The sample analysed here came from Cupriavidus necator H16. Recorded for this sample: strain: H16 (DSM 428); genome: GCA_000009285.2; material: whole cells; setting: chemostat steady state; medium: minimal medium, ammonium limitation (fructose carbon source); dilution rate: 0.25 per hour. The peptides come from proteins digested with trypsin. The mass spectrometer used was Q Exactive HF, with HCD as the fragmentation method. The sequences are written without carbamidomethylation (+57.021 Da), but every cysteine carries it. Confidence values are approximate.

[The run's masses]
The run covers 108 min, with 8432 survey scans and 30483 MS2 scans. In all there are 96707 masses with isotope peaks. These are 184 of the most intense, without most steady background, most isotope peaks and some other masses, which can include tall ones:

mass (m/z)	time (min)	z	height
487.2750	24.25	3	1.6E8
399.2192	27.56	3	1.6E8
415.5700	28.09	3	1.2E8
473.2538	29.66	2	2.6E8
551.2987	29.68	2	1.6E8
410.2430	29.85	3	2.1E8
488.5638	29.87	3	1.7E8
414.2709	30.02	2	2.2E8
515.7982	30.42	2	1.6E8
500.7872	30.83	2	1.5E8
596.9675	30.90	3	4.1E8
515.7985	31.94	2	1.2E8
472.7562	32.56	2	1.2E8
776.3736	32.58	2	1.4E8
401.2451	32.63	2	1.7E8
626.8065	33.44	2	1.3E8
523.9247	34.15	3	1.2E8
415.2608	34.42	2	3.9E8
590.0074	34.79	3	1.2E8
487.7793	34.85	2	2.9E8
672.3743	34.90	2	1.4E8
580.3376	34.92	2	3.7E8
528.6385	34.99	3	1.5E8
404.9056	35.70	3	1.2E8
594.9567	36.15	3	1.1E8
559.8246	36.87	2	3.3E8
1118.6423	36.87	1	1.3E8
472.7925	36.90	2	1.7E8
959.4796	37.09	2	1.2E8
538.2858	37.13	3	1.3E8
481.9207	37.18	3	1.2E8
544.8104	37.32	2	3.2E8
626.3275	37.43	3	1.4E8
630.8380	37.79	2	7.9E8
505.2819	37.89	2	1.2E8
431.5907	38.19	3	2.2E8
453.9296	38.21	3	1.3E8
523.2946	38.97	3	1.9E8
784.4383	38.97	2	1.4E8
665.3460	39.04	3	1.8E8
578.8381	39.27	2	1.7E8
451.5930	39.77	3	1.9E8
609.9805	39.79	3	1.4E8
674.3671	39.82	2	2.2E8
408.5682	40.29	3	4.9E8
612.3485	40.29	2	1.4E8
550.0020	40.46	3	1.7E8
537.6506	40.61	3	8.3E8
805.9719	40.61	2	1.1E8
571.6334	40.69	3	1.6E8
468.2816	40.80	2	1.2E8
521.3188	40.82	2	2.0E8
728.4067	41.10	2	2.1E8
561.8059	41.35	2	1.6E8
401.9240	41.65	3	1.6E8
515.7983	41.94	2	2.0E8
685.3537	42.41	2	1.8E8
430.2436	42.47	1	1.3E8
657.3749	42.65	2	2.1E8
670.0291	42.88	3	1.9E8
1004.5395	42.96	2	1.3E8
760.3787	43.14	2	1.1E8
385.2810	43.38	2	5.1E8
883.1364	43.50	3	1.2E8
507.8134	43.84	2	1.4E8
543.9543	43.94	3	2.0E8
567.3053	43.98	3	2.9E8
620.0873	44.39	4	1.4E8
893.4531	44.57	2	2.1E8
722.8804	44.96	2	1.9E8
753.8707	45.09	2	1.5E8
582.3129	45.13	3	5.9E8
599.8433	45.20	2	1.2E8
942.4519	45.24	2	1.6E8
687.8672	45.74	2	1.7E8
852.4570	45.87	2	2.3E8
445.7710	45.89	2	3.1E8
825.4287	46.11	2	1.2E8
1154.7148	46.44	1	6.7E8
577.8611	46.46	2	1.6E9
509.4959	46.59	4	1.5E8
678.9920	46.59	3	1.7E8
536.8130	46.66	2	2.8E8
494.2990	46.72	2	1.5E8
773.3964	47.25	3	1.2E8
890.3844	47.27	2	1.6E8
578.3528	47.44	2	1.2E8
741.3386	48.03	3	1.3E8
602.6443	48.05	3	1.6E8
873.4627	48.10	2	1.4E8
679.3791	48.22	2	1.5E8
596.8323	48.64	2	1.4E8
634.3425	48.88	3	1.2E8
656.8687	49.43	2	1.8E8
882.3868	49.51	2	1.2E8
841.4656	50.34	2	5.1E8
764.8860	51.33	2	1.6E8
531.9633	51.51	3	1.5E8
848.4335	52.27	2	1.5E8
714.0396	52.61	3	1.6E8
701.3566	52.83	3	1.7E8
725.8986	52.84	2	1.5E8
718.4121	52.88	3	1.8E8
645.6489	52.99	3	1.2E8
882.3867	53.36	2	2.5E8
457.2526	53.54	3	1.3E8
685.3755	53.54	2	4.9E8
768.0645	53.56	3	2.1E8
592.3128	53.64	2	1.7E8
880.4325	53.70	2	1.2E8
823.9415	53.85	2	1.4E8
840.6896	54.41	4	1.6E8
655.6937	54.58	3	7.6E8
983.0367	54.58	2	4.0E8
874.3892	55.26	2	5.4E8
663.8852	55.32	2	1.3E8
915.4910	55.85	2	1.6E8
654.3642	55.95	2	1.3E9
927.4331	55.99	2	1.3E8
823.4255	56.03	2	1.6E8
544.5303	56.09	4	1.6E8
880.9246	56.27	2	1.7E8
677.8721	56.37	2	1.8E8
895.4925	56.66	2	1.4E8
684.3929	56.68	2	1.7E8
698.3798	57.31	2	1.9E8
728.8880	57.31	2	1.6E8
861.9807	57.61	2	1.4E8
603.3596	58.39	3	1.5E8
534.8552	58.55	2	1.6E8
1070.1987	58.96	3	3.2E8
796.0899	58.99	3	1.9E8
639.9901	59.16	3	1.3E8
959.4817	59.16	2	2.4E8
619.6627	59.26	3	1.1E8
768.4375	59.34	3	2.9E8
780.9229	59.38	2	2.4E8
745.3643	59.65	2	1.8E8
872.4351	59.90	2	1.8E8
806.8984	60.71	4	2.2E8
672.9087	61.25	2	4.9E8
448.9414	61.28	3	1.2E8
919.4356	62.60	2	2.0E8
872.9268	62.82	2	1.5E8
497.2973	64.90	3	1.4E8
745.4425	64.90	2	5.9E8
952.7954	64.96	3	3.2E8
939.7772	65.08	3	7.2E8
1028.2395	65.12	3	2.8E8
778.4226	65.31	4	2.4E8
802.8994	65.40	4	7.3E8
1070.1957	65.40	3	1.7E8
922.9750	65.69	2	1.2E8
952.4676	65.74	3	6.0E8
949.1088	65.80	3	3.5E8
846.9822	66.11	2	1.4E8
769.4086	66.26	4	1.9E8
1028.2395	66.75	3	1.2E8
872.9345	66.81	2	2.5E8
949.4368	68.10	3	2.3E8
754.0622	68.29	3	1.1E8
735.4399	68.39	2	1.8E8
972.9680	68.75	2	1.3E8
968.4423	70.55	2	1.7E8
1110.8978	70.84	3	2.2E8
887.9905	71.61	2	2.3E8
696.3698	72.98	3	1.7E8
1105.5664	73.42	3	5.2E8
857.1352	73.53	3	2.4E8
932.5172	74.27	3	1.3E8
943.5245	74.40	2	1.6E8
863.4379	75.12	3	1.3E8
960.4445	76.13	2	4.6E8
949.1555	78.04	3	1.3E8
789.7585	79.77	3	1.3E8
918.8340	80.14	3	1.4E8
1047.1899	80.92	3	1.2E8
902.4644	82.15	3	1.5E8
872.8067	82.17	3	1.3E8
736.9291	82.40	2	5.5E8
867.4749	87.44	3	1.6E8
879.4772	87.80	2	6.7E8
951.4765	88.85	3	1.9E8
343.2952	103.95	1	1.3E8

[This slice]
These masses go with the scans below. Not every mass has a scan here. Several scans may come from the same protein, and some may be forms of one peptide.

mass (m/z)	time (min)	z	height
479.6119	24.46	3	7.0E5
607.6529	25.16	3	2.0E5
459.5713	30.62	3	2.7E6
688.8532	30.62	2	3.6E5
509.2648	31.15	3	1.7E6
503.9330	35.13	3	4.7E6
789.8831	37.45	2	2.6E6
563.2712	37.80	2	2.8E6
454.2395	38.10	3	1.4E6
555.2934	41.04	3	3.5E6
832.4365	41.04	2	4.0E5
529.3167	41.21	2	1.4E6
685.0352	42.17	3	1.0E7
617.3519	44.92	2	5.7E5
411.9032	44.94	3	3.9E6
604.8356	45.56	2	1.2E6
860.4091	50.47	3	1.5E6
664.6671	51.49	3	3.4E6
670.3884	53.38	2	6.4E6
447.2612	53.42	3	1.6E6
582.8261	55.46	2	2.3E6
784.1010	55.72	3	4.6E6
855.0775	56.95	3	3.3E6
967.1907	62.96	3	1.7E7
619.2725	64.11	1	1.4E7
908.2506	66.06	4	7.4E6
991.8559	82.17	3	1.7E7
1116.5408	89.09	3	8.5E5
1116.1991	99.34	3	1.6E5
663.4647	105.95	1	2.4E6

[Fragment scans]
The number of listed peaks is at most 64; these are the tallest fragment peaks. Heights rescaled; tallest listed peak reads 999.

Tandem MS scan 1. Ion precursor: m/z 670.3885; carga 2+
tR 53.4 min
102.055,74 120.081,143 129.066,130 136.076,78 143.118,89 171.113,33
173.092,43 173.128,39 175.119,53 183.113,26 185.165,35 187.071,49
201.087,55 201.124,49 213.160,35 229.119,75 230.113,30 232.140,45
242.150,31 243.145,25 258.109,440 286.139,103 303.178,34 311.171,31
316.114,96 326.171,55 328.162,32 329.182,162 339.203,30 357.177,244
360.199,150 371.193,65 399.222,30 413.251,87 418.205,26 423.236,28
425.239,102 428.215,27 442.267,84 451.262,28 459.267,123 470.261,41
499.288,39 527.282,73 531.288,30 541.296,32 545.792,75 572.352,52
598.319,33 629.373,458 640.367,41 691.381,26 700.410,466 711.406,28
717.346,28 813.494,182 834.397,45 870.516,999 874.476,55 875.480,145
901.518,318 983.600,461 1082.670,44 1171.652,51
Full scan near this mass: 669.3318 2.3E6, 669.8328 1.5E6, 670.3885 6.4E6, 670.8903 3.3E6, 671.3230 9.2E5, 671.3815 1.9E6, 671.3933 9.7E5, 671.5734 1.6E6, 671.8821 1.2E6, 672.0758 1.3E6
Assigned peaks: immonium E 102.055; b2 129.066; int. LG-CO 143.118; int. LG 171.113; y1 175.119; int. VL-CO 185.165; int. GE 187.071; int. EV-CO 201.124; int. VL 213.160; int. EV 229.119; a3 230.113; y2 232.140; int. GLA 242.150; b3 258.109; int. GEV 286.139; y3 303.178; a4 329.182; b4 357.177; y4 360.199; int. GEVL 399.222; a5 442.267; y5 459.267; b5 470.261; a6 499.288; b6 527.282; y6 572.352; y7 629.373; b7 640.367; y8 700.410; b8 711.406; y9 813.494; y10 870.516; y11 983.600; y12 1082.670
Top hit: AGEVLGLAGLVGAGR - 99%
Source protein: ABC-type transporter, ATPase component: CUT2 family, fructose specific (frcA, Q0K139)
Likely interfering peptide: AEDFPFVLGEGR, charge 2, m/z 668.83; its peaks: b2 201.087; b3 316.114; y4 418.205; y5 531.288; y8 874.476

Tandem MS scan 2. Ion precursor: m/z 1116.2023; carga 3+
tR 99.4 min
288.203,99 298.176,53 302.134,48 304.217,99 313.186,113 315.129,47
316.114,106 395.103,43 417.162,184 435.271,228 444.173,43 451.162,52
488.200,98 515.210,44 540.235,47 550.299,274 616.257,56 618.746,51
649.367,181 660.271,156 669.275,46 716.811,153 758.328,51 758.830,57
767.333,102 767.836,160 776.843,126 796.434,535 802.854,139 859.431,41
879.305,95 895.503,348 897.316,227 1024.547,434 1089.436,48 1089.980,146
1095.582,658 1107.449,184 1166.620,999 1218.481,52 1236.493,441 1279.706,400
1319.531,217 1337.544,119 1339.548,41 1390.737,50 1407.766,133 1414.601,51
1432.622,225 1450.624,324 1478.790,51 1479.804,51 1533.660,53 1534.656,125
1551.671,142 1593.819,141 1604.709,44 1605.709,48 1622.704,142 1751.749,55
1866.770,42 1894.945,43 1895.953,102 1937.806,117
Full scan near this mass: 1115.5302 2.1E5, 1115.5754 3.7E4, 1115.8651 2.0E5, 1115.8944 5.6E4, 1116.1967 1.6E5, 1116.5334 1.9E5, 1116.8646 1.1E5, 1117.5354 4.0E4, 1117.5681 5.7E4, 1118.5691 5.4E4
Assigned peaks: y2 288.203; int. TAE 302.134; int. AQL 313.186; int. DAQ 315.129; int. AED 316.114; int. TAED 417.162; y3 435.271; int. EDAQ 444.173; y4 550.299; y5 649.367; y6 796.434; y7 895.503; y8 1024.547; y9 1095.582; y10 1166.620; y11 1279.706; b13 1339.548; y12-NH3 1390.737; y12 1407.766; y13 1478.790; y13 iso1 1479.804; y14 1593.819; y17 1894.945
Top hit: CGN(deam)GGISHN(deam)PLETITAEDAQLAAEVFVDFLR - 80%
Source protein: Acetylornithine deacetylase/Succinyl-diaminopimelate desuccinylase or related deacylase (H16_A1465, Q0KBM1), if the peptide is right

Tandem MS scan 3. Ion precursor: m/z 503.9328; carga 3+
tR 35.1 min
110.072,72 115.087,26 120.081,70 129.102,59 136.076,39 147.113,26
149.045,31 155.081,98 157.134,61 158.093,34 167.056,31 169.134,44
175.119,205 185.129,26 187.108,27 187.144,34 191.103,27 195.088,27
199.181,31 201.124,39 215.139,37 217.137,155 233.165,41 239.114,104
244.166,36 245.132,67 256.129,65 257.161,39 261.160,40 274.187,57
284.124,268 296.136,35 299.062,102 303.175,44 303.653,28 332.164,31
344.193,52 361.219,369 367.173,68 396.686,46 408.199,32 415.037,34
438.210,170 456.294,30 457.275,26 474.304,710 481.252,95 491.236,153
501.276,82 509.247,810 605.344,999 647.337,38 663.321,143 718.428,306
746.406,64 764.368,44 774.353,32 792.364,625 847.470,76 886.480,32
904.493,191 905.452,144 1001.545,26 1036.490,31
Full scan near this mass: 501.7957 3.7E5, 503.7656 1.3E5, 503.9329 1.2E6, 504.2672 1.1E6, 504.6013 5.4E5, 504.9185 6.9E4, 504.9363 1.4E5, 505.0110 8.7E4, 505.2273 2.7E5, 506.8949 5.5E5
Assigned peaks: immonium H 110.072; int. PG 155.081; y1-NH3 158.093; y1 175.119; int. SV 187.108; int. HG 195.088; int. LS 201.124; int. IM-CO 217.137; b2 239.114; int. IM 245.132; y2-NH3 257.161; y2 274.187; int. PGE 284.124; b3 296.136; y5 2+ 303.175; b7 2+ 303.653; b8 2+ 332.164; y3-NH3 344.193; y3 361.219; b4 367.173; b9 2+ 396.686; b5 438.210; y4-H2O 456.294; y4-NH3 457.275; y4 474.304; a6 481.252; b6-H2O 491.236; y9 2+ 501.276; b6 509.247; y5 605.344; b8 663.321; y6 718.428; a9 764.368; b9-H2O 774.353; b9 792.364; y7 847.470; y8-H2O 886.480; y8 904.493; b10 905.452; y9 1001.545; b11 1036.490
Top hit: THGAAAPGEIMLSVR - 99%
Source protein: ABC-type transporter, ATPase component: CUT2 family, fructose specific (frcA, Q0K139)

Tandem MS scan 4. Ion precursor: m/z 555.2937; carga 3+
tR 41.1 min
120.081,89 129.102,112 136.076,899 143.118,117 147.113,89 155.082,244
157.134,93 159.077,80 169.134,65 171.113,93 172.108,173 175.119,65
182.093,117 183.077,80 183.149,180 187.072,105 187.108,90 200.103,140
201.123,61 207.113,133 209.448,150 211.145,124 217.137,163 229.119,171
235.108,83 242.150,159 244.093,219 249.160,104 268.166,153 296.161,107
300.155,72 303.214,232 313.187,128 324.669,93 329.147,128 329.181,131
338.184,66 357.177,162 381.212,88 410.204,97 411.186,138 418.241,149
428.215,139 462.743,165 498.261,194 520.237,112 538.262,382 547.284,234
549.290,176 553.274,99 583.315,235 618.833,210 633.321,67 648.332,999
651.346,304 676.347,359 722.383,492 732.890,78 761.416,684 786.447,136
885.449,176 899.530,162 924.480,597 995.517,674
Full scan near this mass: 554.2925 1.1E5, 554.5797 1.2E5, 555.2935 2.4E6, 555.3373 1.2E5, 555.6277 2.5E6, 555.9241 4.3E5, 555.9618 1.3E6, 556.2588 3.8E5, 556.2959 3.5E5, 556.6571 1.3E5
Assigned peaks: y1-H2O 129.102; immonium Y 136.076; int. GI-CO 143.118; y1 147.113; int. DA-CO 159.077; int. GI 171.113; a2 172.108; b2-H2O 182.093; b2-NH3 183.077; int. DA 187.072; b2 200.103; int. ID-CO 201.123; int. AY-CO 207.113; int. ID 229.119; int. AY 235.108; int. AGI 242.150; int. DAG 244.093; b3-NH3 296.161; int. AID 300.155; y2 303.214; b3 313.187; y5 2+ 324.669; int. IDAG 357.177; y6 2+ 381.212; b4-H2O 410.204; b4-NH3 411.186; y3 418.241; b4 428.215; y7 2+ 462.743; y8 2+ 498.261; b6-H2O 538.262; y4 547.284; precursor-H2O 3+ 549.290; y10 2+ 583.315; y11 2+ 618.833; y5 648.332; b7-H2O 651.346; y12 2+ 676.347; b8-H2O 722.383; y13 2+ 732.890; y6 761.416; b9-H2O 885.449; y7 924.480; y8 995.517
Top hit: QAIDAGIAYLTEDRK - 99%
Source protein: ABC-type transporter, ATPase component: CUT2 family, fructose specific (frcA, Q0K139)

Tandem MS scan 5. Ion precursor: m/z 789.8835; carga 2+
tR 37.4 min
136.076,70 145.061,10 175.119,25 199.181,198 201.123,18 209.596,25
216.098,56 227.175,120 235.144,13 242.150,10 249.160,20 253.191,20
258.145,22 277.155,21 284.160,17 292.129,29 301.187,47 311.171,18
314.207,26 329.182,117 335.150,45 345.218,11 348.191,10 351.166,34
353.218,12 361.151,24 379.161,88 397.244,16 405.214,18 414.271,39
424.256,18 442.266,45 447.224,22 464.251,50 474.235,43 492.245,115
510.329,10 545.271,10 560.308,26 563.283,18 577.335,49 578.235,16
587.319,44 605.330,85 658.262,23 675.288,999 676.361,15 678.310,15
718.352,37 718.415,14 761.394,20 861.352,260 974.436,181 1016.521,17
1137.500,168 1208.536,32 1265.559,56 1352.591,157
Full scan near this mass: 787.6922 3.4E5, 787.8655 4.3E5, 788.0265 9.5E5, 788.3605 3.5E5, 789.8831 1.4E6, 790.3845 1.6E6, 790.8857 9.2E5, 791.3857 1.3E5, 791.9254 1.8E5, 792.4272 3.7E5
Assigned peaks: immonium Y 136.076; int. SG 145.061; y1 175.119; a2 199.181; int. LS 201.123; int. SGA 216.098; b2 227.175; int. YI-CO 249.160; int. LSG 258.145; int. YI 277.155; int. GAY 292.129; b3 314.207; int. LSGA 329.182; y2 335.150; int. AYI 348.191; b4-H2O 353.218; int. SGAY 379.161; int. GAYI 405.214; a5 414.271; b5-H2O 424.256; b5 442.266; a6 577.335; y5 578.235; b6-H2O 587.319; b6 605.330; y6-NH3 658.262; y6 675.288; b7 718.415; y8 861.352; y9 974.436; y10 1137.500; y11 1208.536; y12 1265.559; y13 1352.591
Top hit: ILSGAYIADPGGECR - 99%
Source protein: ABC-type transporter, ATPase component: CUT2 family, fructose specific (frcA, Q0K139)

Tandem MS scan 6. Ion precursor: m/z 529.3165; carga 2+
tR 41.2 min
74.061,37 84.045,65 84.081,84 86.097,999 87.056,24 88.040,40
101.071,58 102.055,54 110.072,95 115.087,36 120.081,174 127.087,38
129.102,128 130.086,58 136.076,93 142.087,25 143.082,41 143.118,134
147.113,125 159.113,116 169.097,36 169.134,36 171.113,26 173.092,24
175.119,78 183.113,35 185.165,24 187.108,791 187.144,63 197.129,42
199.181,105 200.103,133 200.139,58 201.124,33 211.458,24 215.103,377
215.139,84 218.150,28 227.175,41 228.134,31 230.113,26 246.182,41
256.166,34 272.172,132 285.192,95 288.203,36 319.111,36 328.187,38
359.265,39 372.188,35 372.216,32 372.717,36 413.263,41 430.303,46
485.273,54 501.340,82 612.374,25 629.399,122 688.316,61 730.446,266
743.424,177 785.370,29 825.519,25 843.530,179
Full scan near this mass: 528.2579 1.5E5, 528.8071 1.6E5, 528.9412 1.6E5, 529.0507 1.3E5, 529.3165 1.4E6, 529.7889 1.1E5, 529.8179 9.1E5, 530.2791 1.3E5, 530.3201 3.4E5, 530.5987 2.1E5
Assigned peaks: immonium T 74.061; immonium Q-NH3 84.045; immonium K-NH3 84.081; immonium L/I 86.097; a1 88.040; immonium Q 101.071; int. AA-CO 115.087; y1-H2O 129.102; y1-NH3 130.086; int. AA 143.082; y1 147.113; a2 187.108; int. LT-CO 187.144; int. LT-H2O 197.129; int. QA 200.103; b2 215.103; int. LT 215.139; int. TQ 230.113; y2 246.182; int. AAL 256.166; b3 328.187; y3 359.265; int. TQAA 372.188; y8-H2O 2+ 413.263; y4 430.303; y5 501.340; y6-NH3 612.374; y6 629.399; y7 730.446; y8-H2O 825.519; y8 843.530
Top hit: DVLTQAALVK - 99%
Source protein: ABC-type transporter, ATPase component: CUT2 family, fructose specific (frcA, Q0K139)

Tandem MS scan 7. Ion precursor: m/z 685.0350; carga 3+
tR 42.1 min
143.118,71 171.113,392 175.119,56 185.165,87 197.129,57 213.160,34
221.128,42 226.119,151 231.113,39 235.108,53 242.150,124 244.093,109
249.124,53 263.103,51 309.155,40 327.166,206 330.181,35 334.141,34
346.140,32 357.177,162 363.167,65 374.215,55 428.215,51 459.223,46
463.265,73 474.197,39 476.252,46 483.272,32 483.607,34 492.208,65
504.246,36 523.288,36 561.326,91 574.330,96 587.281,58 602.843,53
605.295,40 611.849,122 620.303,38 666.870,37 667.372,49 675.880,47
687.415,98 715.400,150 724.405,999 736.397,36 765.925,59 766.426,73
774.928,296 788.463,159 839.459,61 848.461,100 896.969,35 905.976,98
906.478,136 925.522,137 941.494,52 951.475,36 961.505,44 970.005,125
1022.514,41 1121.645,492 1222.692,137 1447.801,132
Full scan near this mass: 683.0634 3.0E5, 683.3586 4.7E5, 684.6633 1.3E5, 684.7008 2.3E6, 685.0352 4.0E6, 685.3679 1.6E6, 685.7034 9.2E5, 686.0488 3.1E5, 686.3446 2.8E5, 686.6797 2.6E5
Assigned peaks: a2 143.118; b2 171.113; y1 175.119; int. PV 197.129; int. FT-CO 221.128; int. PQ 226.119; int. FT-H2O 231.113; int. DF-CO 235.108; b3 242.150; int. GAD 244.093; int. FT 249.124; int. DF 263.103; int. TPQ-H2O 309.155; int. TPQ 327.166; int. ADF 334.141; b4 357.177; y3 374.215; int. TPQT 428.215; y8 2+ 463.265; a5 476.252; b5 504.246; int. PQTPV 523.288; y10 2+ 561.326; y5 574.330; b6-H2O 587.281; y11-H2O 2+ 602.843; b6 605.295; y11 2+ 611.849; y12-H2O 2+ 666.870; y12-H2O 2+ iso1 667.372; y12 2+ 675.880; y6 687.415; y13-H2O 2+ 715.400; y13 2+ 724.405; y14-H2O 2+ 765.925; y14-H2O 2+ iso1 766.426; y14 2+ 774.928; y7 788.463; y15-H2O 2+ 839.459; y15 2+ 848.461; y16-H2O 2+ 896.969; y16 2+ 905.976; y16 2+ iso1 906.478; y8 925.522; y17 2+ 941.494; y18 2+ 970.005; y10 1121.645; y11 1222.692; y13 1447.801
Top hit: LGADFTPQTPVHTLSIAQR isolated at M+1 - 99%
Source protein: ABC-type transporter, ATPase component: CUT2 family, fructose specific (frcA, Q0K139)

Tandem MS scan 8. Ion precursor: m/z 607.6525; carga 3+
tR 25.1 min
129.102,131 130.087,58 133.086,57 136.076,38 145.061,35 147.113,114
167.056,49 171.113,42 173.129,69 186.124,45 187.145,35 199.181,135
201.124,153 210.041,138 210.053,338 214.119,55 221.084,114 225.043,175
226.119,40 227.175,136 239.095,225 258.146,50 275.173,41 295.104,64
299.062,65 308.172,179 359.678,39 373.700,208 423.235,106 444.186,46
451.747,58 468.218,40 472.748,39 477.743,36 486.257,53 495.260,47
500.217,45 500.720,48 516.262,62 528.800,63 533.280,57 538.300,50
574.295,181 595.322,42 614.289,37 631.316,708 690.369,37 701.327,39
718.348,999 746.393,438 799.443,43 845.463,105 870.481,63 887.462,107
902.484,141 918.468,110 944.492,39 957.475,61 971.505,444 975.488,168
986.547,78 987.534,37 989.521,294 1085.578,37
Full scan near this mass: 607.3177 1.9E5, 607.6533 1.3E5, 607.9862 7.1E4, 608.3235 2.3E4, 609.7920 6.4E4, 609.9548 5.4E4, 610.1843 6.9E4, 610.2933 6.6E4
Assigned peaks: y1-H2O 129.102; y1-NH3 130.087; int. GS 145.061; y1 147.113; b2 171.113; int. SL-CO 173.129; int. VN-CO 186.124; int. SL 201.124; int. VN 214.119; int. PQ 226.119; y2-NH3 258.146; y2 275.173; b3 308.172; y7 2+ 359.678; b7 2+ 373.700; b8 2+ 423.235; b9 2+ 451.747; b10-H2O 2+ 486.257; b10 2+ 495.260; b5-NH3 516.262; b5 533.280; int. PQVNV 538.300; y5 574.295; b12 2+ 595.322; y6-NH3 614.289; y6 631.316; y7-NH3 701.327; y7 718.348; b7 746.393; b8 845.463; b9 902.484; y9 918.468; y10-H2O 957.475; b10-H2O 971.505; y10 975.488; b10 989.521; b11-NH3 1085.578
Top hit: VAHPQVNVGSLSGGNQQK isolated at M+1 - 99%
Source protein: ABC-type transporter, ATPase component: CUT2 family, fructose specific (frcA, Q0K139)

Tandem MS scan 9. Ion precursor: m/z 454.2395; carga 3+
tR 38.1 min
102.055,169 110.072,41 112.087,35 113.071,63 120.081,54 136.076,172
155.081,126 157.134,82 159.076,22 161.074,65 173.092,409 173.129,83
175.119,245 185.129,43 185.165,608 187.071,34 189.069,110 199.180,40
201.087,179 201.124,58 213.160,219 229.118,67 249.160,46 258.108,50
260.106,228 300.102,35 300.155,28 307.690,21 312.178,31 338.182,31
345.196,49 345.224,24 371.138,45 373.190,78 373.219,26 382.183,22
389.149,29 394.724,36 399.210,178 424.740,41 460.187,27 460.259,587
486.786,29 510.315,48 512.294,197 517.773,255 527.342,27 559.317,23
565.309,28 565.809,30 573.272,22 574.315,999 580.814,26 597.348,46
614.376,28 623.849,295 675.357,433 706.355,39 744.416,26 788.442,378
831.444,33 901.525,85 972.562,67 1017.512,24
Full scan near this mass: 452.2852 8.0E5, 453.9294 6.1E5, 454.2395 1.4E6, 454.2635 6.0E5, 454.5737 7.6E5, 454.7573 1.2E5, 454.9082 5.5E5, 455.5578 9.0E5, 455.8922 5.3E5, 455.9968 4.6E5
Assigned peaks: immonium E 102.055; immonium H 110.072; immonium R-NH3 112.087; immonium Y 136.076; a2 173.092; y1 175.119; b2 201.087; b3 258.108; int. GMA 260.106; y2 312.178; y5 2+ 338.182; b4-H2O 371.138; int. GMAI 373.190; y3-NH3 382.183; b4 389.149; y6 2+ 394.724; y3 399.210; b5 460.187; y8 2+ 486.786; y4 512.294; b6 573.272; y10 2+ 580.814; y5 675.357; y6 788.442; y7 901.525; y8 972.562
Top hit: AEGMAIIYISHR - 99%
Source protein: ABC-type transporter, ATPase component: CUT2 family, fructose specific (frcA, Q0K139)

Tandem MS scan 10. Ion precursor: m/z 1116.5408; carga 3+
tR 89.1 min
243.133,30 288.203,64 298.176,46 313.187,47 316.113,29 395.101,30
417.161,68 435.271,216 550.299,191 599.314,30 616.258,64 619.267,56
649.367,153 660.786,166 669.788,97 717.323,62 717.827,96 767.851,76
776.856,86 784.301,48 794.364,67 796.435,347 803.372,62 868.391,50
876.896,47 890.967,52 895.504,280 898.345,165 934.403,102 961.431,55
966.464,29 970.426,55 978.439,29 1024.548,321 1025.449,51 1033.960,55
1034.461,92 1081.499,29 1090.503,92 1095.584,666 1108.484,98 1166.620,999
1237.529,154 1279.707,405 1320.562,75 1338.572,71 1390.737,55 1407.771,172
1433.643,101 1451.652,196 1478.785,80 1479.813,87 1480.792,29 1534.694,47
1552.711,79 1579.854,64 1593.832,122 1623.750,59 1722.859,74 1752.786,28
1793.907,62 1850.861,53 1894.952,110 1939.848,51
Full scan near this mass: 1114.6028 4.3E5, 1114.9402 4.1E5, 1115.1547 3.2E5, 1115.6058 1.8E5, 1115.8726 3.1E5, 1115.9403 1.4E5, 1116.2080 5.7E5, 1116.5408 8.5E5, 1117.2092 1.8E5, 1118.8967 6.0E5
Assigned peaks: int. LE 243.133; y2 288.203; int. AQL 313.187; int. AED 316.113; int. TAED 417.161; y3 435.271; y4 550.299; b12 2+ 619.267; y5 649.367; b13-H2O 2+ 660.786; b13 2+ 669.788; b14-H2O 2+ 717.323; b14-NH3 2+ 717.827; b15-H2O 2+ 767.851; b15 2+ 776.856; b8 784.301; y6 796.435; b16-H2O 2+ 803.372; b17-NH3 2+ 868.391; b17 2+ 876.896; y7 895.504; b9 898.345; b18 2+ 934.403; y8 1024.548; b20-NH3 2+ 1025.449; b20 2+ 1033.960; b20 2+ iso1 1034.461; b21-H2O 2+ 1081.499; b21 2+ 1090.503; y9 1095.584; b11 1108.484; y10 1166.620; b12 1237.529; y11 1279.707; b13-H2O 1320.562; b13 1338.572; y12-NH3 1390.737; y12 1407.771; b14-H2O 1433.643; b14 1451.652; b15-H2O 1534.694; b15 1552.711; y14 1593.832; b16 1623.750; y15 1722.859; b17 1752.786; y16 1793.907; y17 1894.952
Top hit: CGN(deam)GGISHNPLETITAEDAQLAAEVFVDFLR isolated at M+2 - 90%
Source protein: Acetylornithine deacetylase/Succinyl-diaminopimelate desuccinylase or related deacylase (H16_A1465, Q0KBM1)

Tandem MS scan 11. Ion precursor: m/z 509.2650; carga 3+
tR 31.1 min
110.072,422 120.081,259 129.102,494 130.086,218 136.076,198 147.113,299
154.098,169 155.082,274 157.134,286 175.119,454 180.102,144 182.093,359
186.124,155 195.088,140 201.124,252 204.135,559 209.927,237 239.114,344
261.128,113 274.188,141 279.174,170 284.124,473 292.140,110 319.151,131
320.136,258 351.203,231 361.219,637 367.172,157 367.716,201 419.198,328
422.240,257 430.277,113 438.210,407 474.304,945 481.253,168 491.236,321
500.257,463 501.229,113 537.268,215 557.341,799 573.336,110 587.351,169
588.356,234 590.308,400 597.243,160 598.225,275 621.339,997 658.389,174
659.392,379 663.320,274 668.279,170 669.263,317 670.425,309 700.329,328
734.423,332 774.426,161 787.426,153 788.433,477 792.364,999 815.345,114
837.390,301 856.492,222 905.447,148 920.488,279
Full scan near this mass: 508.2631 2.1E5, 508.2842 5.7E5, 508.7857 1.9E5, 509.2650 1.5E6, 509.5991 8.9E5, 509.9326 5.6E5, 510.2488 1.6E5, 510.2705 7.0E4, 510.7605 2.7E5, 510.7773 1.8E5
Compared with scan 3, the neutral mass is about 16.00 Da heavier. The peaks in common include scan 3's b5, b8, b9, b10, y1, y2, y3 and y4. Shifted by that mass: scan 3's y5 to 621.339, y6 to 734.423, y8 to 920.488.
Assigned peaks: immonium H 110.072; y1 175.119; b2 239.114; y2 274.188; int. PGE 284.124; y3 361.219; b4 367.172; y6 2+ 367.716; b5 438.210; y4 474.304; b6-H2O 491.236; y5-CH4SO 557.341; y5 621.339; b8 663.320; y6-CH4SO 670.425; y6 734.423; b9 792.364; y8-CH4SO 856.492; b10 905.447; y8 920.488
Top hit: THGAAAPGEIM(ox)LSVR - 99%
Source protein: ABC-type transporter, ATPase component: CUT2 family, fructose specific (frcA, Q0K139)

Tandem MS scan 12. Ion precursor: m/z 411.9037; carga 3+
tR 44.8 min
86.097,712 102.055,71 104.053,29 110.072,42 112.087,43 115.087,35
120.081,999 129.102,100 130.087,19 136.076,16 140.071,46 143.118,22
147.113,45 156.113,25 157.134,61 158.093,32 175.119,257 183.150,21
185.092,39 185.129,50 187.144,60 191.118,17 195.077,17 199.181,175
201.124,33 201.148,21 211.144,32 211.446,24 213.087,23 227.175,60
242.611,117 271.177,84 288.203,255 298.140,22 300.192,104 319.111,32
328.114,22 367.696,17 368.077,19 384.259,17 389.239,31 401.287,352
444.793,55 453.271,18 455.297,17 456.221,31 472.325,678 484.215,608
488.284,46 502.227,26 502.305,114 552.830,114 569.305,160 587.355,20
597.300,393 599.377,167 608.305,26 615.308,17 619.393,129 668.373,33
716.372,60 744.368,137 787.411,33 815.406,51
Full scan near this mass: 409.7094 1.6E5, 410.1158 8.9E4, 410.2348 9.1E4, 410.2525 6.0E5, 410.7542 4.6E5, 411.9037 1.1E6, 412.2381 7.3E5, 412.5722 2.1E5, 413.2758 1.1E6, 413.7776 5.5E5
Assigned peaks: immonium L/I 86.097; a1 102.055; immonium R-NH3 112.087; immonium F 120.081; int. AL-CO 157.134; y1-NH3 158.093; y1 175.119; int. AL 185.129; int. LI-CO 199.181; y3 2+ 201.148; b2-H2O 213.087; int. LI 227.175; b4-H2O 2+ 242.611; y2-NH3 271.177; y2 288.203; b3-H2O 328.114; y3-NH3 384.259; y3 401.287; y7 2+ 444.793; y4-NH3 455.297; y4 472.325; b4-H2O 484.215; b4 502.227; y8 2+ 502.305; y9 2+ 552.830; b5-H2O 597.300; b5 615.308; y5 619.393; b6-H2O 744.368; b7-H2O 815.406
Top hit: ETDRLFALIR - 99%
Source protein: ABC-type transporter, ATPase component: CUT2 family, fructose specific (frcA, Q0K139)

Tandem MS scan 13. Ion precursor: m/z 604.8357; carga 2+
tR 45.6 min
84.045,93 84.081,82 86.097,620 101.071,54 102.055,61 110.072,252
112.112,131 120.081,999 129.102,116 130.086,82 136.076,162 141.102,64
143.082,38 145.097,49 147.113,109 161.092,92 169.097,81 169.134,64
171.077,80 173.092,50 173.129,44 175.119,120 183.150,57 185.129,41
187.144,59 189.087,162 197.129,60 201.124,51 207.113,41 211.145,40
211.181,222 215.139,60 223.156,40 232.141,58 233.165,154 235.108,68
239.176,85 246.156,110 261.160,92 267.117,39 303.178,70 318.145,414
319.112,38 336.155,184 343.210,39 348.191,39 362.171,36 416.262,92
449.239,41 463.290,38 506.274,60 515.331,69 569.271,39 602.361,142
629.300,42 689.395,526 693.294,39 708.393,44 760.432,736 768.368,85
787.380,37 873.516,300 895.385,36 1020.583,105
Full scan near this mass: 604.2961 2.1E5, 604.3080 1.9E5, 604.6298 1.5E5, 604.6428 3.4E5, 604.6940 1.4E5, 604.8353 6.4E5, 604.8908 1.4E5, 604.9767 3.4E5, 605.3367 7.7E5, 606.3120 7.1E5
Assigned peaks: immonium L/I 86.097; immonium F 120.081; a2 161.092; b2-H2O 171.077; y1 175.119; int. LA 185.129; b2 189.087; int. SF-CO 207.113; y2 232.141; int. FL-CO 233.165; int. SF 235.108; int. FL 261.160; y3 303.178; b3-H2O 318.145; b3 336.155; int. SFL 348.191; y4 416.262; b4 449.239; y5 515.331; y6 602.361; y7 689.395; y8 760.432; y9 873.516; y10 1020.583
Top hit: TSFLASSVLAGR - 99%
Source protein: Acetylornithine deacetylase/Succinyl-diaminopimelate desuccinylase or related deacylase (H16_A1465, Q0KBM1)

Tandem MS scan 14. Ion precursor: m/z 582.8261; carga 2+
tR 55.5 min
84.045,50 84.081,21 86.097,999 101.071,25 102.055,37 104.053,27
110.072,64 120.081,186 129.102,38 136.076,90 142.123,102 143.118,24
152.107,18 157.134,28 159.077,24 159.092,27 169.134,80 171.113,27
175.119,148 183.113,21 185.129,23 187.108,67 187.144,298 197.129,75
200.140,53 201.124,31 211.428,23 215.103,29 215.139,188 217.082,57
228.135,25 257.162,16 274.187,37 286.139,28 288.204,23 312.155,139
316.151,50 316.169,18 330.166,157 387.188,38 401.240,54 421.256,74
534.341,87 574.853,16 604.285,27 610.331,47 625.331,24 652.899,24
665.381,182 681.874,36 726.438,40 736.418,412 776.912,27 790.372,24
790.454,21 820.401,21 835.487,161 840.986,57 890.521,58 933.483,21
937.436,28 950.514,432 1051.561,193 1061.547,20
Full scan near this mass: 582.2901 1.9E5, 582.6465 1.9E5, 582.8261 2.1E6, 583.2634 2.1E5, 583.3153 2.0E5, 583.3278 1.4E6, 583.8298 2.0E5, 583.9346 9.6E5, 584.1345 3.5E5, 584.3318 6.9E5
Assigned peaks: immonium L/I 86.097; immonium M 104.053; immonium F 120.081; int. VA-CO 143.118; int. VA 171.113; y1 175.119; int. DV-CO 187.108; a2 187.144; b2-H2O 197.129; int. DV 215.103; b2 215.139; int. TD 217.082; y2-NH3 257.162; y2 274.187; int. DVA 286.139; b3-H2O 312.155; int. TDV 316.151; int. AML 316.169; b3 330.166; int. TDVA 387.188; y3 421.256; y4 534.341; y5 665.381; y6 736.418; y7 835.487; y8-NH3 933.483; y8 950.514; y9 1051.561
Top hit: ITDVAMLFVR - 99%
Source protein: Acetylornithine deacetylase/Succinyl-diaminopimelate desuccinylase or related deacylase (H16_A1465, Q0KBM1)

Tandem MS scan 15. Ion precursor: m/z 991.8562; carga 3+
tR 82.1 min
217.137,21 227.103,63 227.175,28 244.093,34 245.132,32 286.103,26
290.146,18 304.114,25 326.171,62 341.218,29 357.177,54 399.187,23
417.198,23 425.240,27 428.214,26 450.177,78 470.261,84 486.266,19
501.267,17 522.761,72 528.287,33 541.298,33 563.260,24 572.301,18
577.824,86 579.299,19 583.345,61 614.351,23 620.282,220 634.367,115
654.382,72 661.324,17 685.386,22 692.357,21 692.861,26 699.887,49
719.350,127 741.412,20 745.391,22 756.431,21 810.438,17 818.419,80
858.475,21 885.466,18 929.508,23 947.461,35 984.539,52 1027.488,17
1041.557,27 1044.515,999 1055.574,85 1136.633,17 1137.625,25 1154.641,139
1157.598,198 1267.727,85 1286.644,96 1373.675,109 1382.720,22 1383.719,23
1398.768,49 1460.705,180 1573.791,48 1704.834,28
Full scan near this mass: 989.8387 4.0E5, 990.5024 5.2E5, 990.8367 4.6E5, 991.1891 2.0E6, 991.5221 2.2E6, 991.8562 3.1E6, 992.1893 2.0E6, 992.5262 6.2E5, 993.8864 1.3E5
Assigned peaks: int. LM-CO 217.137; int. PE 227.103; b2 227.175; int. NE 244.093; int. LM 245.132; int. SSE-H2O 286.103; y2 290.146; int. SSE 304.114; int. PEV 326.171; b3 341.218; int. INE 357.177; int. ISSE 417.198; int. PEVV 425.240; int. NELA 428.214; y3 450.177; b4 470.261; y9 2+ 522.761; y4 563.260; y10 2+ 579.299; b5 583.345; y5 620.282; b6 654.382; y6 719.350; b7 741.412; b8-H2O 810.438; y7 818.419; b9 885.466; y8 947.461; b10 984.539; y9-NH3 1027.488; y9 1044.515; b11 1055.574; b12-H2O 1136.633; b12-NH3 1137.625; b12 1154.641; y10 1157.598; b13 1267.727; y11 1286.644; y12 1373.675; b14 1398.768; y13 1460.705; y14 1573.791; y15 1704.834
Top hit: LINELASSGVAVLMISSELPEVVGLCDR isolated at M+2 - 99%
Source protein: ABC-type transporter, ATPase component: CUT2 family, fructose specific (frcA, Q0K139)

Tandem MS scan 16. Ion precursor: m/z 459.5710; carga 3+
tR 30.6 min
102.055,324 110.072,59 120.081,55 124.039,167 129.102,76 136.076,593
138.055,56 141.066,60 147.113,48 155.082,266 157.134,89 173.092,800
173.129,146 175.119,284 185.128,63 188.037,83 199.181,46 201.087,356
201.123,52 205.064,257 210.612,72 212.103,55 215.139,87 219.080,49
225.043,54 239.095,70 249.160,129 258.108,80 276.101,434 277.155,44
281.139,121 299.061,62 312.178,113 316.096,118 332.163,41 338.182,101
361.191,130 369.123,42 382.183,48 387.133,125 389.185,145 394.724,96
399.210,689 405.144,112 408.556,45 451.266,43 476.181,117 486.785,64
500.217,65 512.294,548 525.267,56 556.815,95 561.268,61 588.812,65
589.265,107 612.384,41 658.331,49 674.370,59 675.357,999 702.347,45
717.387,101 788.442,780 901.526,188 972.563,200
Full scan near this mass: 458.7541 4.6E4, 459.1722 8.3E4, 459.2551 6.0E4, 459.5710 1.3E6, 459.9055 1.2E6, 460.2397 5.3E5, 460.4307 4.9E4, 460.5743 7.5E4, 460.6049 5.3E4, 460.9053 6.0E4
Compared with scan 9, this peptide measures about 15.99 Da heavier. Shared peaks include scan 9's y4, y5, y5 2+, y6, y6 2+, y7, y8 and y8 2+. Moved by the same mass, divided by the ion's charge: that scan's b4 to 405.144, b5 to 476.181, b6 to 589.265, y10 2+ to 588.812.
Assigned peaks: immonium E 102.055; immonium H 110.072; immonium Y 136.076; int. AI-CO 157.134; a2 173.092; int. IS-CO 173.129; y1 175.119; int. AI 185.128; b2 201.087; int. IS 201.123; int. GM(ox) 205.064; int. M(ox)A 219.080; int. IY-CO 249.160; b3 258.108; int. GM(ox)A 276.101; int. IY 277.155; y2 312.178; int. M(ox)AI 332.163; y5 2+ 338.182; y3-NH3 382.183; b4-H2O 387.133; int. GM(ox)AI 389.185; y6 2+ 394.724; y3 399.210; b4 405.144; y7 2+ 451.266; b5 476.181; y8 2+ 486.785; y4 512.294; b6-CH4SO 525.267; y10-CH4SO 2+ 556.815; a6 561.268; y10 2+ 588.812; b6 589.265; y5-NH3 658.331; y5 675.357; b7 702.347; y6 788.442; y7 901.526; y8 972.563
Top hit: AEGM(ox)AIIYISHR - 99%
Source protein: ABC-type transporter, ATPase component: CUT2 family, fructose specific (frcA, Q0K139)

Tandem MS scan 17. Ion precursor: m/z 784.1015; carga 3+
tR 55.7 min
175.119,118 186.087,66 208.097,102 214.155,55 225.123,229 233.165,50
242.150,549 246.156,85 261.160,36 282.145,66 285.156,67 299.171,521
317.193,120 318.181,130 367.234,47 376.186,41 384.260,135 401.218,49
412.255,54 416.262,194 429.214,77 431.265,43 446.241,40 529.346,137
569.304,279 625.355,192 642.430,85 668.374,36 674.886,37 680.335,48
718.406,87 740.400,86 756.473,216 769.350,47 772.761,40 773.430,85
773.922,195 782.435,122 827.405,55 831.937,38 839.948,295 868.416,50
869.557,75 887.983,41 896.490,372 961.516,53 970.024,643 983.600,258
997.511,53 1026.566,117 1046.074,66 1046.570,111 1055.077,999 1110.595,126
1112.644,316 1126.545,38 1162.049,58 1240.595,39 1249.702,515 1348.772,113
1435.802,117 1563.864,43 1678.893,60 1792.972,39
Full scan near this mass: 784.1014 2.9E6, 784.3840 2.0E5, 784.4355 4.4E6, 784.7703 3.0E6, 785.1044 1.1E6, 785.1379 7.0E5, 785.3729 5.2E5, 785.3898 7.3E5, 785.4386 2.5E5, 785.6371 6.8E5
Assigned peaks: y1 175.119; int. QG 186.087; a2 214.155; b2-NH3 225.123; int. LF-CO 233.165; b2 242.150; y2 246.156; int. LF 261.160; b3-NH3 282.145; b3 299.171; y3 317.193; int. GLF 318.181; int. FLD 376.186; a4 384.260; b4 412.255; y4 416.262; int. GLFL 431.265; int. QGLF 446.241; y5 529.346; y11 2+ 625.355; y6 642.430; y12 2+ 674.886; y13 2+ 718.406; y7 756.473; y14-H2O 2+ 773.430; y14-NH3 2+ 773.922; y14 2+ 782.435; y15 2+ 839.948; y8 869.557; y16-NH3 2+ 887.983; y16 2+ 896.490; y17-NH3 2+ 961.516; y17 2+ 970.024; y9 983.600; y18 2+ 1026.566; y19-H2O 2+ 1046.074; y19-NH3 2+ 1046.570; y19 2+ 1055.077; y20-NH3 2+ 1110.595; y10 1112.644; y11 1249.702; y12 1348.772; y13 1435.802; y14 1563.864; y15 1678.893
Top hit: LQGLFLDQSVHENINLIVAAR - 99%
Source protein: ABC-type transporter, ATPase component: CUT2 family, fructose specific (frcA, Q0K139)

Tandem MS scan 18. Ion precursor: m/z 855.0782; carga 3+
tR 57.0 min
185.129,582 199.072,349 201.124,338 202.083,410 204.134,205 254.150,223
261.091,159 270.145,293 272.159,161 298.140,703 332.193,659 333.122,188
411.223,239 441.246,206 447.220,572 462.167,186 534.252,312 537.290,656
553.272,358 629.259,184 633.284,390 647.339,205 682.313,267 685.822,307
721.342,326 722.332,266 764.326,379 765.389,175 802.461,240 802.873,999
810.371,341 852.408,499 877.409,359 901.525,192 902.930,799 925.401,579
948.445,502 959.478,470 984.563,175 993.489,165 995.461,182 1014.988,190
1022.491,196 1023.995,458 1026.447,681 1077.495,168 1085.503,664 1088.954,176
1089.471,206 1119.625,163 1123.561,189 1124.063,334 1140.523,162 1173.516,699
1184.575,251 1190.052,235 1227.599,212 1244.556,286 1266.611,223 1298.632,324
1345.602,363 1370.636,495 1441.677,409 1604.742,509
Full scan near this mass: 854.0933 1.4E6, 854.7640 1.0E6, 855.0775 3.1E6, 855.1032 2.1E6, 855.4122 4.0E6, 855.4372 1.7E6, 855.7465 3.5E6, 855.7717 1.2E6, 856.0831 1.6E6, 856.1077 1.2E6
Assigned peaks: b2 185.129; int. LS 201.124; int. SN 202.083; y2 204.134; b3-H2O 254.150; int. ME 261.091; b3 272.159; y4 332.193; int. SNM 333.122; y5 447.220; int. SNME 462.167; y11-H2O 2+ 534.252; b6-NH3 629.259; y7 633.284; y14 2+ 685.822; y15 2+ 721.342; y8 764.326; y16 2+ 802.873; y17 2+ 852.408; y9 877.409; y18 2+ 902.930; y10 948.445; b9 959.478; y20-H2O 2+ 1014.988; y20 2+ 1023.995; y11 1085.503; y12 1184.575; y23 2+ 1190.052; y14 1370.636; y15 1441.677; y16 1604.742
Top hit: ALSNMELTVYAGEVHALMGEN(deam)GAGK - 99%
Source protein: ABC-type transporter, ATPase component: CUT2 family, fructose specific (frcA, Q0K139)

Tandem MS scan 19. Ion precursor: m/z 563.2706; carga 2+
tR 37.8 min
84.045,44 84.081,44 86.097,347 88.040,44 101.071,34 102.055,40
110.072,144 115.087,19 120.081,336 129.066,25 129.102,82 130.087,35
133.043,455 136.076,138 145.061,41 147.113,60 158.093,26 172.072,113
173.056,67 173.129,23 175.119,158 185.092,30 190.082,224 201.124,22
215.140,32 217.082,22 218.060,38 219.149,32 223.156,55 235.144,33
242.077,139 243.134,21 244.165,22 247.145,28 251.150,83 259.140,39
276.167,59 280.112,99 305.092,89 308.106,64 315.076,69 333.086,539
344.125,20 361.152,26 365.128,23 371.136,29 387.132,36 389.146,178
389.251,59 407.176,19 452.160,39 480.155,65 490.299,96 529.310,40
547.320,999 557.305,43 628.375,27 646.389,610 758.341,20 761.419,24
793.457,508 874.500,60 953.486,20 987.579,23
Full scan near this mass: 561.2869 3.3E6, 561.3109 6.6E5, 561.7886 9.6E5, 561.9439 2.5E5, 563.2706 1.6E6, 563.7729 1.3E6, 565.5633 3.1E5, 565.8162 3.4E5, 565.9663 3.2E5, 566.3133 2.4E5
Assigned peaks: immonium L/I 86.097; a1 88.040; immonium F 120.081; immonium C(cam) 133.043; a2 145.061; y1-NH3 158.093; b2 173.056; y1 175.119; int. TL 215.140; int. GC 218.060; int. FV-CO 219.149; int. FV 247.145; y2-NH3 259.140; y2 276.167; int. CF-CO 280.112; a3 305.092; int. CF 308.106; b3-H2O 315.076; b3 333.086; int. GCF 365.128; y3 389.251; int. CFV 407.176; a4 452.160; b4 480.155; y4 490.299; y5-H2O 529.310; y5 547.320; y6-H2O 628.375; y6 646.389; y7 793.457; y8 953.486
Top hit: DGCFVGTLTR - 99%
Source protein: ABC-type transporter, ATPase component: CUT2 family, fructose specific (frcA, Q0K139)

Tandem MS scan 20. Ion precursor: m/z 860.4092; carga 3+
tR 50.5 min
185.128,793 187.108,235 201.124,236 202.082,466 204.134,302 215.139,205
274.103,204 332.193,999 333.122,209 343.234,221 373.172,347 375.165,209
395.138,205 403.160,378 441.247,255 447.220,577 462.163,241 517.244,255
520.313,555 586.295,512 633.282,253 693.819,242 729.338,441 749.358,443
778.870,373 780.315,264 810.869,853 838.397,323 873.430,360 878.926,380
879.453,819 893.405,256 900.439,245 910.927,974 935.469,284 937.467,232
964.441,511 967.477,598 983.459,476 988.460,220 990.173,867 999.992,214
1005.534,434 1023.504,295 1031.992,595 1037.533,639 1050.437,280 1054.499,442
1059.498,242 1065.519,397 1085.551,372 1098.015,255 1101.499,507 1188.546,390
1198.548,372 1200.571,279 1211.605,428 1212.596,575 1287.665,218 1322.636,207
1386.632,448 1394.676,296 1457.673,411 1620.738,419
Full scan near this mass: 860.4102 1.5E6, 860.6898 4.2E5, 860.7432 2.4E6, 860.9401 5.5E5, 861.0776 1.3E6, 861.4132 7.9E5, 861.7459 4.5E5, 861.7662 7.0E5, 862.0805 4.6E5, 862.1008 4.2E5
Against scan 18, this peptide measures about 15.99 Da heavier. The peaks in common include that scan's b2, y2, y4, y5 and y7. Shifted by that mass: scan 18's y8 to 780.315, y9 to 893.405, y10 to 964.441, y11 to 1101.499, y12 to 1200.571.
Assigned peaks: b2 185.128; y2-NH3 187.108; int. LS 201.124; int. SN 202.082; y2 204.134; int. LT 215.139; y4 332.193; int. SNM 333.122; y5 447.220; int. SNME 462.163; b5 517.244; y7 633.282; y14 2+ 693.819; y15 2+ 729.338; y16-CH4SO 2+ 778.870; y8 780.315; y16 2+ 810.869; y18-CH4SO 2+ 878.926; y9 893.405; y10-CH4SO 900.439; y18 2+ 910.927; y19-CH4SO 2+ 935.469; y10 964.441; y19 2+ 967.477; y20-CH4SO 2+ 999.992; y20 2+ 1031.992; y11 1101.499; b23 2+ 1188.546; y12 1200.571; y14-CH4SO 1322.636; y14 1386.632; y15 1457.673; y16 1620.738
Top hit: ALSNMELTVYAGEVHALM(ox)GEN(deam)GAGK - 99%
Source protein: ABC-type transporter, ATPase component: CUT2 family, fructose specific (frcA, Q0K139)

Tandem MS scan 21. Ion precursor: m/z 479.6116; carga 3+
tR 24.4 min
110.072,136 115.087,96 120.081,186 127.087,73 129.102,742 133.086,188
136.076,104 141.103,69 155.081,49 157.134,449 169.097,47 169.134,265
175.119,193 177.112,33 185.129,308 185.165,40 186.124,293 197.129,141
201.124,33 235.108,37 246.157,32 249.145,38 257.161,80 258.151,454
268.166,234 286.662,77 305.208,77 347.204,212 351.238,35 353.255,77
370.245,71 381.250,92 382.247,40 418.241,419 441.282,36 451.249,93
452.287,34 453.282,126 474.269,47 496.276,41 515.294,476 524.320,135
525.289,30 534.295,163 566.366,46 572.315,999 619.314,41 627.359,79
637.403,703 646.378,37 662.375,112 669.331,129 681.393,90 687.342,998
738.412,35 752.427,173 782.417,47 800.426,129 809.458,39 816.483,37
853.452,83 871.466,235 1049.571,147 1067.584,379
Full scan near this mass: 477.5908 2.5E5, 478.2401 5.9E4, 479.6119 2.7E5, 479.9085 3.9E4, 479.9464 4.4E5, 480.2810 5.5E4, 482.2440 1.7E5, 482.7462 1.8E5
Assigned peaks: int. GP-CO 127.087; int. PA-CO 141.103; int. GP 155.081; a2 157.134; int. PA 169.097; int. PV-CO 169.134; y1 175.119; b4-NH3 2+ 177.112; b2 185.129; int. GK 186.124; int. PV 197.129; y2 246.157; y5-H2O 2+ 249.145; int. AGK 257.161; y5 2+ 258.151; int. PVA 268.166; y6 2+ 286.662; y3 347.204; b4 370.245; int. PVAI 381.250; int. GKPV 382.247; y4 418.241; int. PVAID 496.276; y5 515.294; y11-H2O 2+ 525.289; y11 2+ 534.295; b6 566.366; y6 572.315; b7 637.403; y14 2+ 662.375; y7-H2O 669.331; y7 687.342; y8-H2O 782.417; y8 800.426; y9-H2O 853.452; y9 871.466; y11-H2O 1049.571; y11 1067.584
Top hit: IAGKPVAIDGPATAR - 99%
Source protein: ABC-type transporter, ATPase component: CUT2 family, fructose specific (frcA, Q0K139)

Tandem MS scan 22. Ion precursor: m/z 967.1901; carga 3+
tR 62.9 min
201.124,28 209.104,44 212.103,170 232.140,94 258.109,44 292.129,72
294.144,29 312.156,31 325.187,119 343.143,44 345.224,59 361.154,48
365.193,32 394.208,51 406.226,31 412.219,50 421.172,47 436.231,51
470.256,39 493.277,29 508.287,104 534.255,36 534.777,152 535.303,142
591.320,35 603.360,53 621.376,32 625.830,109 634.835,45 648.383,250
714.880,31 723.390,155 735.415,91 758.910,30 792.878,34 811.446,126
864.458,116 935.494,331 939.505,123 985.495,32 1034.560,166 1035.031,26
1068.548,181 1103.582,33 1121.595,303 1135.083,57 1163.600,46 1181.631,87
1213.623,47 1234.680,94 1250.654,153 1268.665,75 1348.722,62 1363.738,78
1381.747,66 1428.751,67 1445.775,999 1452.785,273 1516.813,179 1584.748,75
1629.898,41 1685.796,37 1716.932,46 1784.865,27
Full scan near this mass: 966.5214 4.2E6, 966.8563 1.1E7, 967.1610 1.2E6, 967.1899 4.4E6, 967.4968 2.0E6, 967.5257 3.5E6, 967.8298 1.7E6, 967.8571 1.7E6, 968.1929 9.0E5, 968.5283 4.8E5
Assigned peaks: int. LS 201.124; b2 209.104; int. PN 212.103; y2 232.140; int. QE 258.109; int. YQ 292.129; int. PNL 325.187; y3 345.224; b4 365.193; b8 2+ 406.226; int. PNLS 412.219; int. YQE 421.172; b5 436.231; b9 2+ 470.256; y4 508.287; int. IYQE 534.255; b10 2+ 534.777; b6 535.303; b11 2+ 591.320; y5 621.376; b12-H2O 2+ 625.830; b12 2+ 634.835; b7 648.383; y13-NH3 2+ 714.880; y13 2+ 723.390; y6 735.415; y14 2+ 758.910; b8 811.446; y7 864.458; y8 935.494; b9 939.505; y9 1034.560; b10 1068.548; y10-H2O 1103.582; y10 1121.595; b11 1181.631; y11 1234.680; b12-H2O 1250.654; b12 1268.665; y12 1348.722; b13-H2O 1363.738; b13 1381.747; y13-NH3 1428.751; y13 1445.775; b14 1452.785; y14 1516.813; y15 1629.898; y16 1716.932
Top hit: AHGVAVIYQELSLAPNLSVAENIYLGR isolated at M+2 - 99%
Source protein: ABC-type transporter, ATPase component: CUT2 family, fructose specific (frcA, Q0K139)

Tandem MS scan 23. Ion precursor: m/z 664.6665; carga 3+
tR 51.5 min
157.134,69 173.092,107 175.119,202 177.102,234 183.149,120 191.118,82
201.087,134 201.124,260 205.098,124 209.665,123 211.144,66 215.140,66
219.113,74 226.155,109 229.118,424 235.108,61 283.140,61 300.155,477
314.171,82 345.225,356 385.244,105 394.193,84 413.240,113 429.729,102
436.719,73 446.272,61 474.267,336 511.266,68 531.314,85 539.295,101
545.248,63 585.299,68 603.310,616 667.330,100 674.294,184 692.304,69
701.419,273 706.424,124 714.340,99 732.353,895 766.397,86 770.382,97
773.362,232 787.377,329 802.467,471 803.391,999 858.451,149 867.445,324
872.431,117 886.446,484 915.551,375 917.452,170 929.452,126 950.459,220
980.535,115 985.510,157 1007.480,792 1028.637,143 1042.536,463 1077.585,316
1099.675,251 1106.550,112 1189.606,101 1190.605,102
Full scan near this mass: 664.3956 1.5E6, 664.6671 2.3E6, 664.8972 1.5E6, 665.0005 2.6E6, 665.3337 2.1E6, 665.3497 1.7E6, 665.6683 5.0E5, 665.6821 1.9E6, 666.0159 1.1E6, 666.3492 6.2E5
Assigned peaks: int. AE-CO 173.092; y1 175.119; int. GF-CO 177.102; a2 183.149; int. FA-CO 191.118; int. AE 201.087; int. EV-CO 201.124; int. GF 205.098; b2 211.144; int. FA 219.113; int. EV 229.118; int. EGL 300.155; y3 345.225; b6 2+ 394.193; y4 474.267; b4 511.266; int. PYHF 545.248; y5-H2O 585.299; y5 603.310; int. PYHFE 674.294; y6-H2O 714.340; y6 732.353; int. PYHFEV 773.362; b6 787.377; y7 803.391; a7 858.451; b7 886.446; y8 950.459; b8 985.510; y9 1007.480; b9 1042.536; y10 1106.550; b10 1189.606; b10 iso1 1190.605
Top hit: LPYHFEVVGFAEEEGLR - 99%
Source protein: Acetylornithine deacetylase/Succinyl-diaminopimelate desuccinylase or related deacylase (H16_A1465, Q0KBM1)

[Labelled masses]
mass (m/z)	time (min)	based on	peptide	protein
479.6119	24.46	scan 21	IAGKPVAIDGPATAR	frcA
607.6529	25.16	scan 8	VAHPQVNVGSLSGGNQQK isolated at M+1	frcA
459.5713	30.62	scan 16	AEGM(ox)AIIYISHR	frcA
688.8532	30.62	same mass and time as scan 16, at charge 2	AEGM(ox)AIIYISHR	frcA
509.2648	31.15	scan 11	THGAAAPGEIM(ox)LSVR	frcA
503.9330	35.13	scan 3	THGAAAPGEIMLSVR	frcA
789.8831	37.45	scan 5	ILSGAYIADPGGECR	frcA
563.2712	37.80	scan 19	DGCFVGTLTR	frcA
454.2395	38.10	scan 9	AEGMAIIYISHR	frcA
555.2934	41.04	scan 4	QAIDAGIAYLTEDRK	frcA
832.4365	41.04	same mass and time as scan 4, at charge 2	QAIDAGIAYLTEDRK	frcA
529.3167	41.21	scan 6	DVLTQAALVK	frcA
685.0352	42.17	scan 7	LGADFTPQTPVHTLSIAQR isolated at M+1	frcA
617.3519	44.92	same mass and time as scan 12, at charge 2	ETDRLFALIR	frcA
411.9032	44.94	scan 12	ETDRLFALIR	frcA
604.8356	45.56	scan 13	TSFLASSVLAGR	Acetylornithine deacetylase/Succinyl-diaminopimelate desuccinylase or related deacylase (Q0KBM1)
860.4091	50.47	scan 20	ALSNMELTVYAGEVHALM(ox)GEN(deam)GAGK	frcA
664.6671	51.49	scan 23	LPYHFEVVGFAEEEGLR	Acetylornithine deacetylase/Succinyl-diaminopimelate desuccinylase or related deacylase (Q0KBM1)
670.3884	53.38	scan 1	AGEVLGLAGLVGAGR	frcA
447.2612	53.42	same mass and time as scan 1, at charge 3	AGEVLGLAGLVGAGR	frcA
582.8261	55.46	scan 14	ITDVAMLFVR	Acetylornithine deacetylase/Succinyl-diaminopimelate desuccinylase or related deacylase (Q0KBM1)
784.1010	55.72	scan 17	LQGLFLDQSVHENINLIVAAR	frcA
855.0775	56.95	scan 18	ALSNMELTVYAGEVHALMGEN(deam)GAGK	frcA
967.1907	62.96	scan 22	AHGVAVIYQELSLAPNLSVAENIYLGR isolated at M+2	frcA
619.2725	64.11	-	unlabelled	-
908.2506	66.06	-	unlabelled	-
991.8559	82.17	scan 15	LINELASSGVAVLMISSELPEVVGLCDR isolated at M+2	frcA
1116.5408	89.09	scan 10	CGN(deam)GGISHNPLETITAEDAQLAAEVFVDFLR isolated at M+2	Acetylornithine deacetylase/Succinyl-diaminopimelate desuccinylase or related deacylase (Q0KBM1)
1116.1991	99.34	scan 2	CGN(deam)GGISHN(deam)PLETITAEDAQLAAEVFVDFLR (uncertain)	Acetylornithine deacetylase/Succinyl-diaminopimelate desuccinylase or related deacylase (Q0KBM1), if the peptide is right
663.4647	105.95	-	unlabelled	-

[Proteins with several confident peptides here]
- Scans 1, 3, 4, 5, 6, 7, 8, 9, 11, 12, 15, 16, 17, 18, 19, 20, 21 and 22: 15 peptides of ABC-type transporter, ATPase component: CUT2 family, fructose specific (frcA, Q0K139). These scans cover residues 41-65, 71-127, 151-169, 198-207, 211-222, 238-257, 271-285, 302-316, 348-383, 411-428 and 462-489 of its 531 residues.
- Scans 10, 13, 14 and 23: 4 peptides of Acetylornithine deacetylase/Succinyl-diaminopimelate desuccinylase or related deacylase (H16_A1465, Q0KBM1). These scans cover residues 118-134, 137-148 and 374-414 of its 420 residues. Scan 2 may belong here too.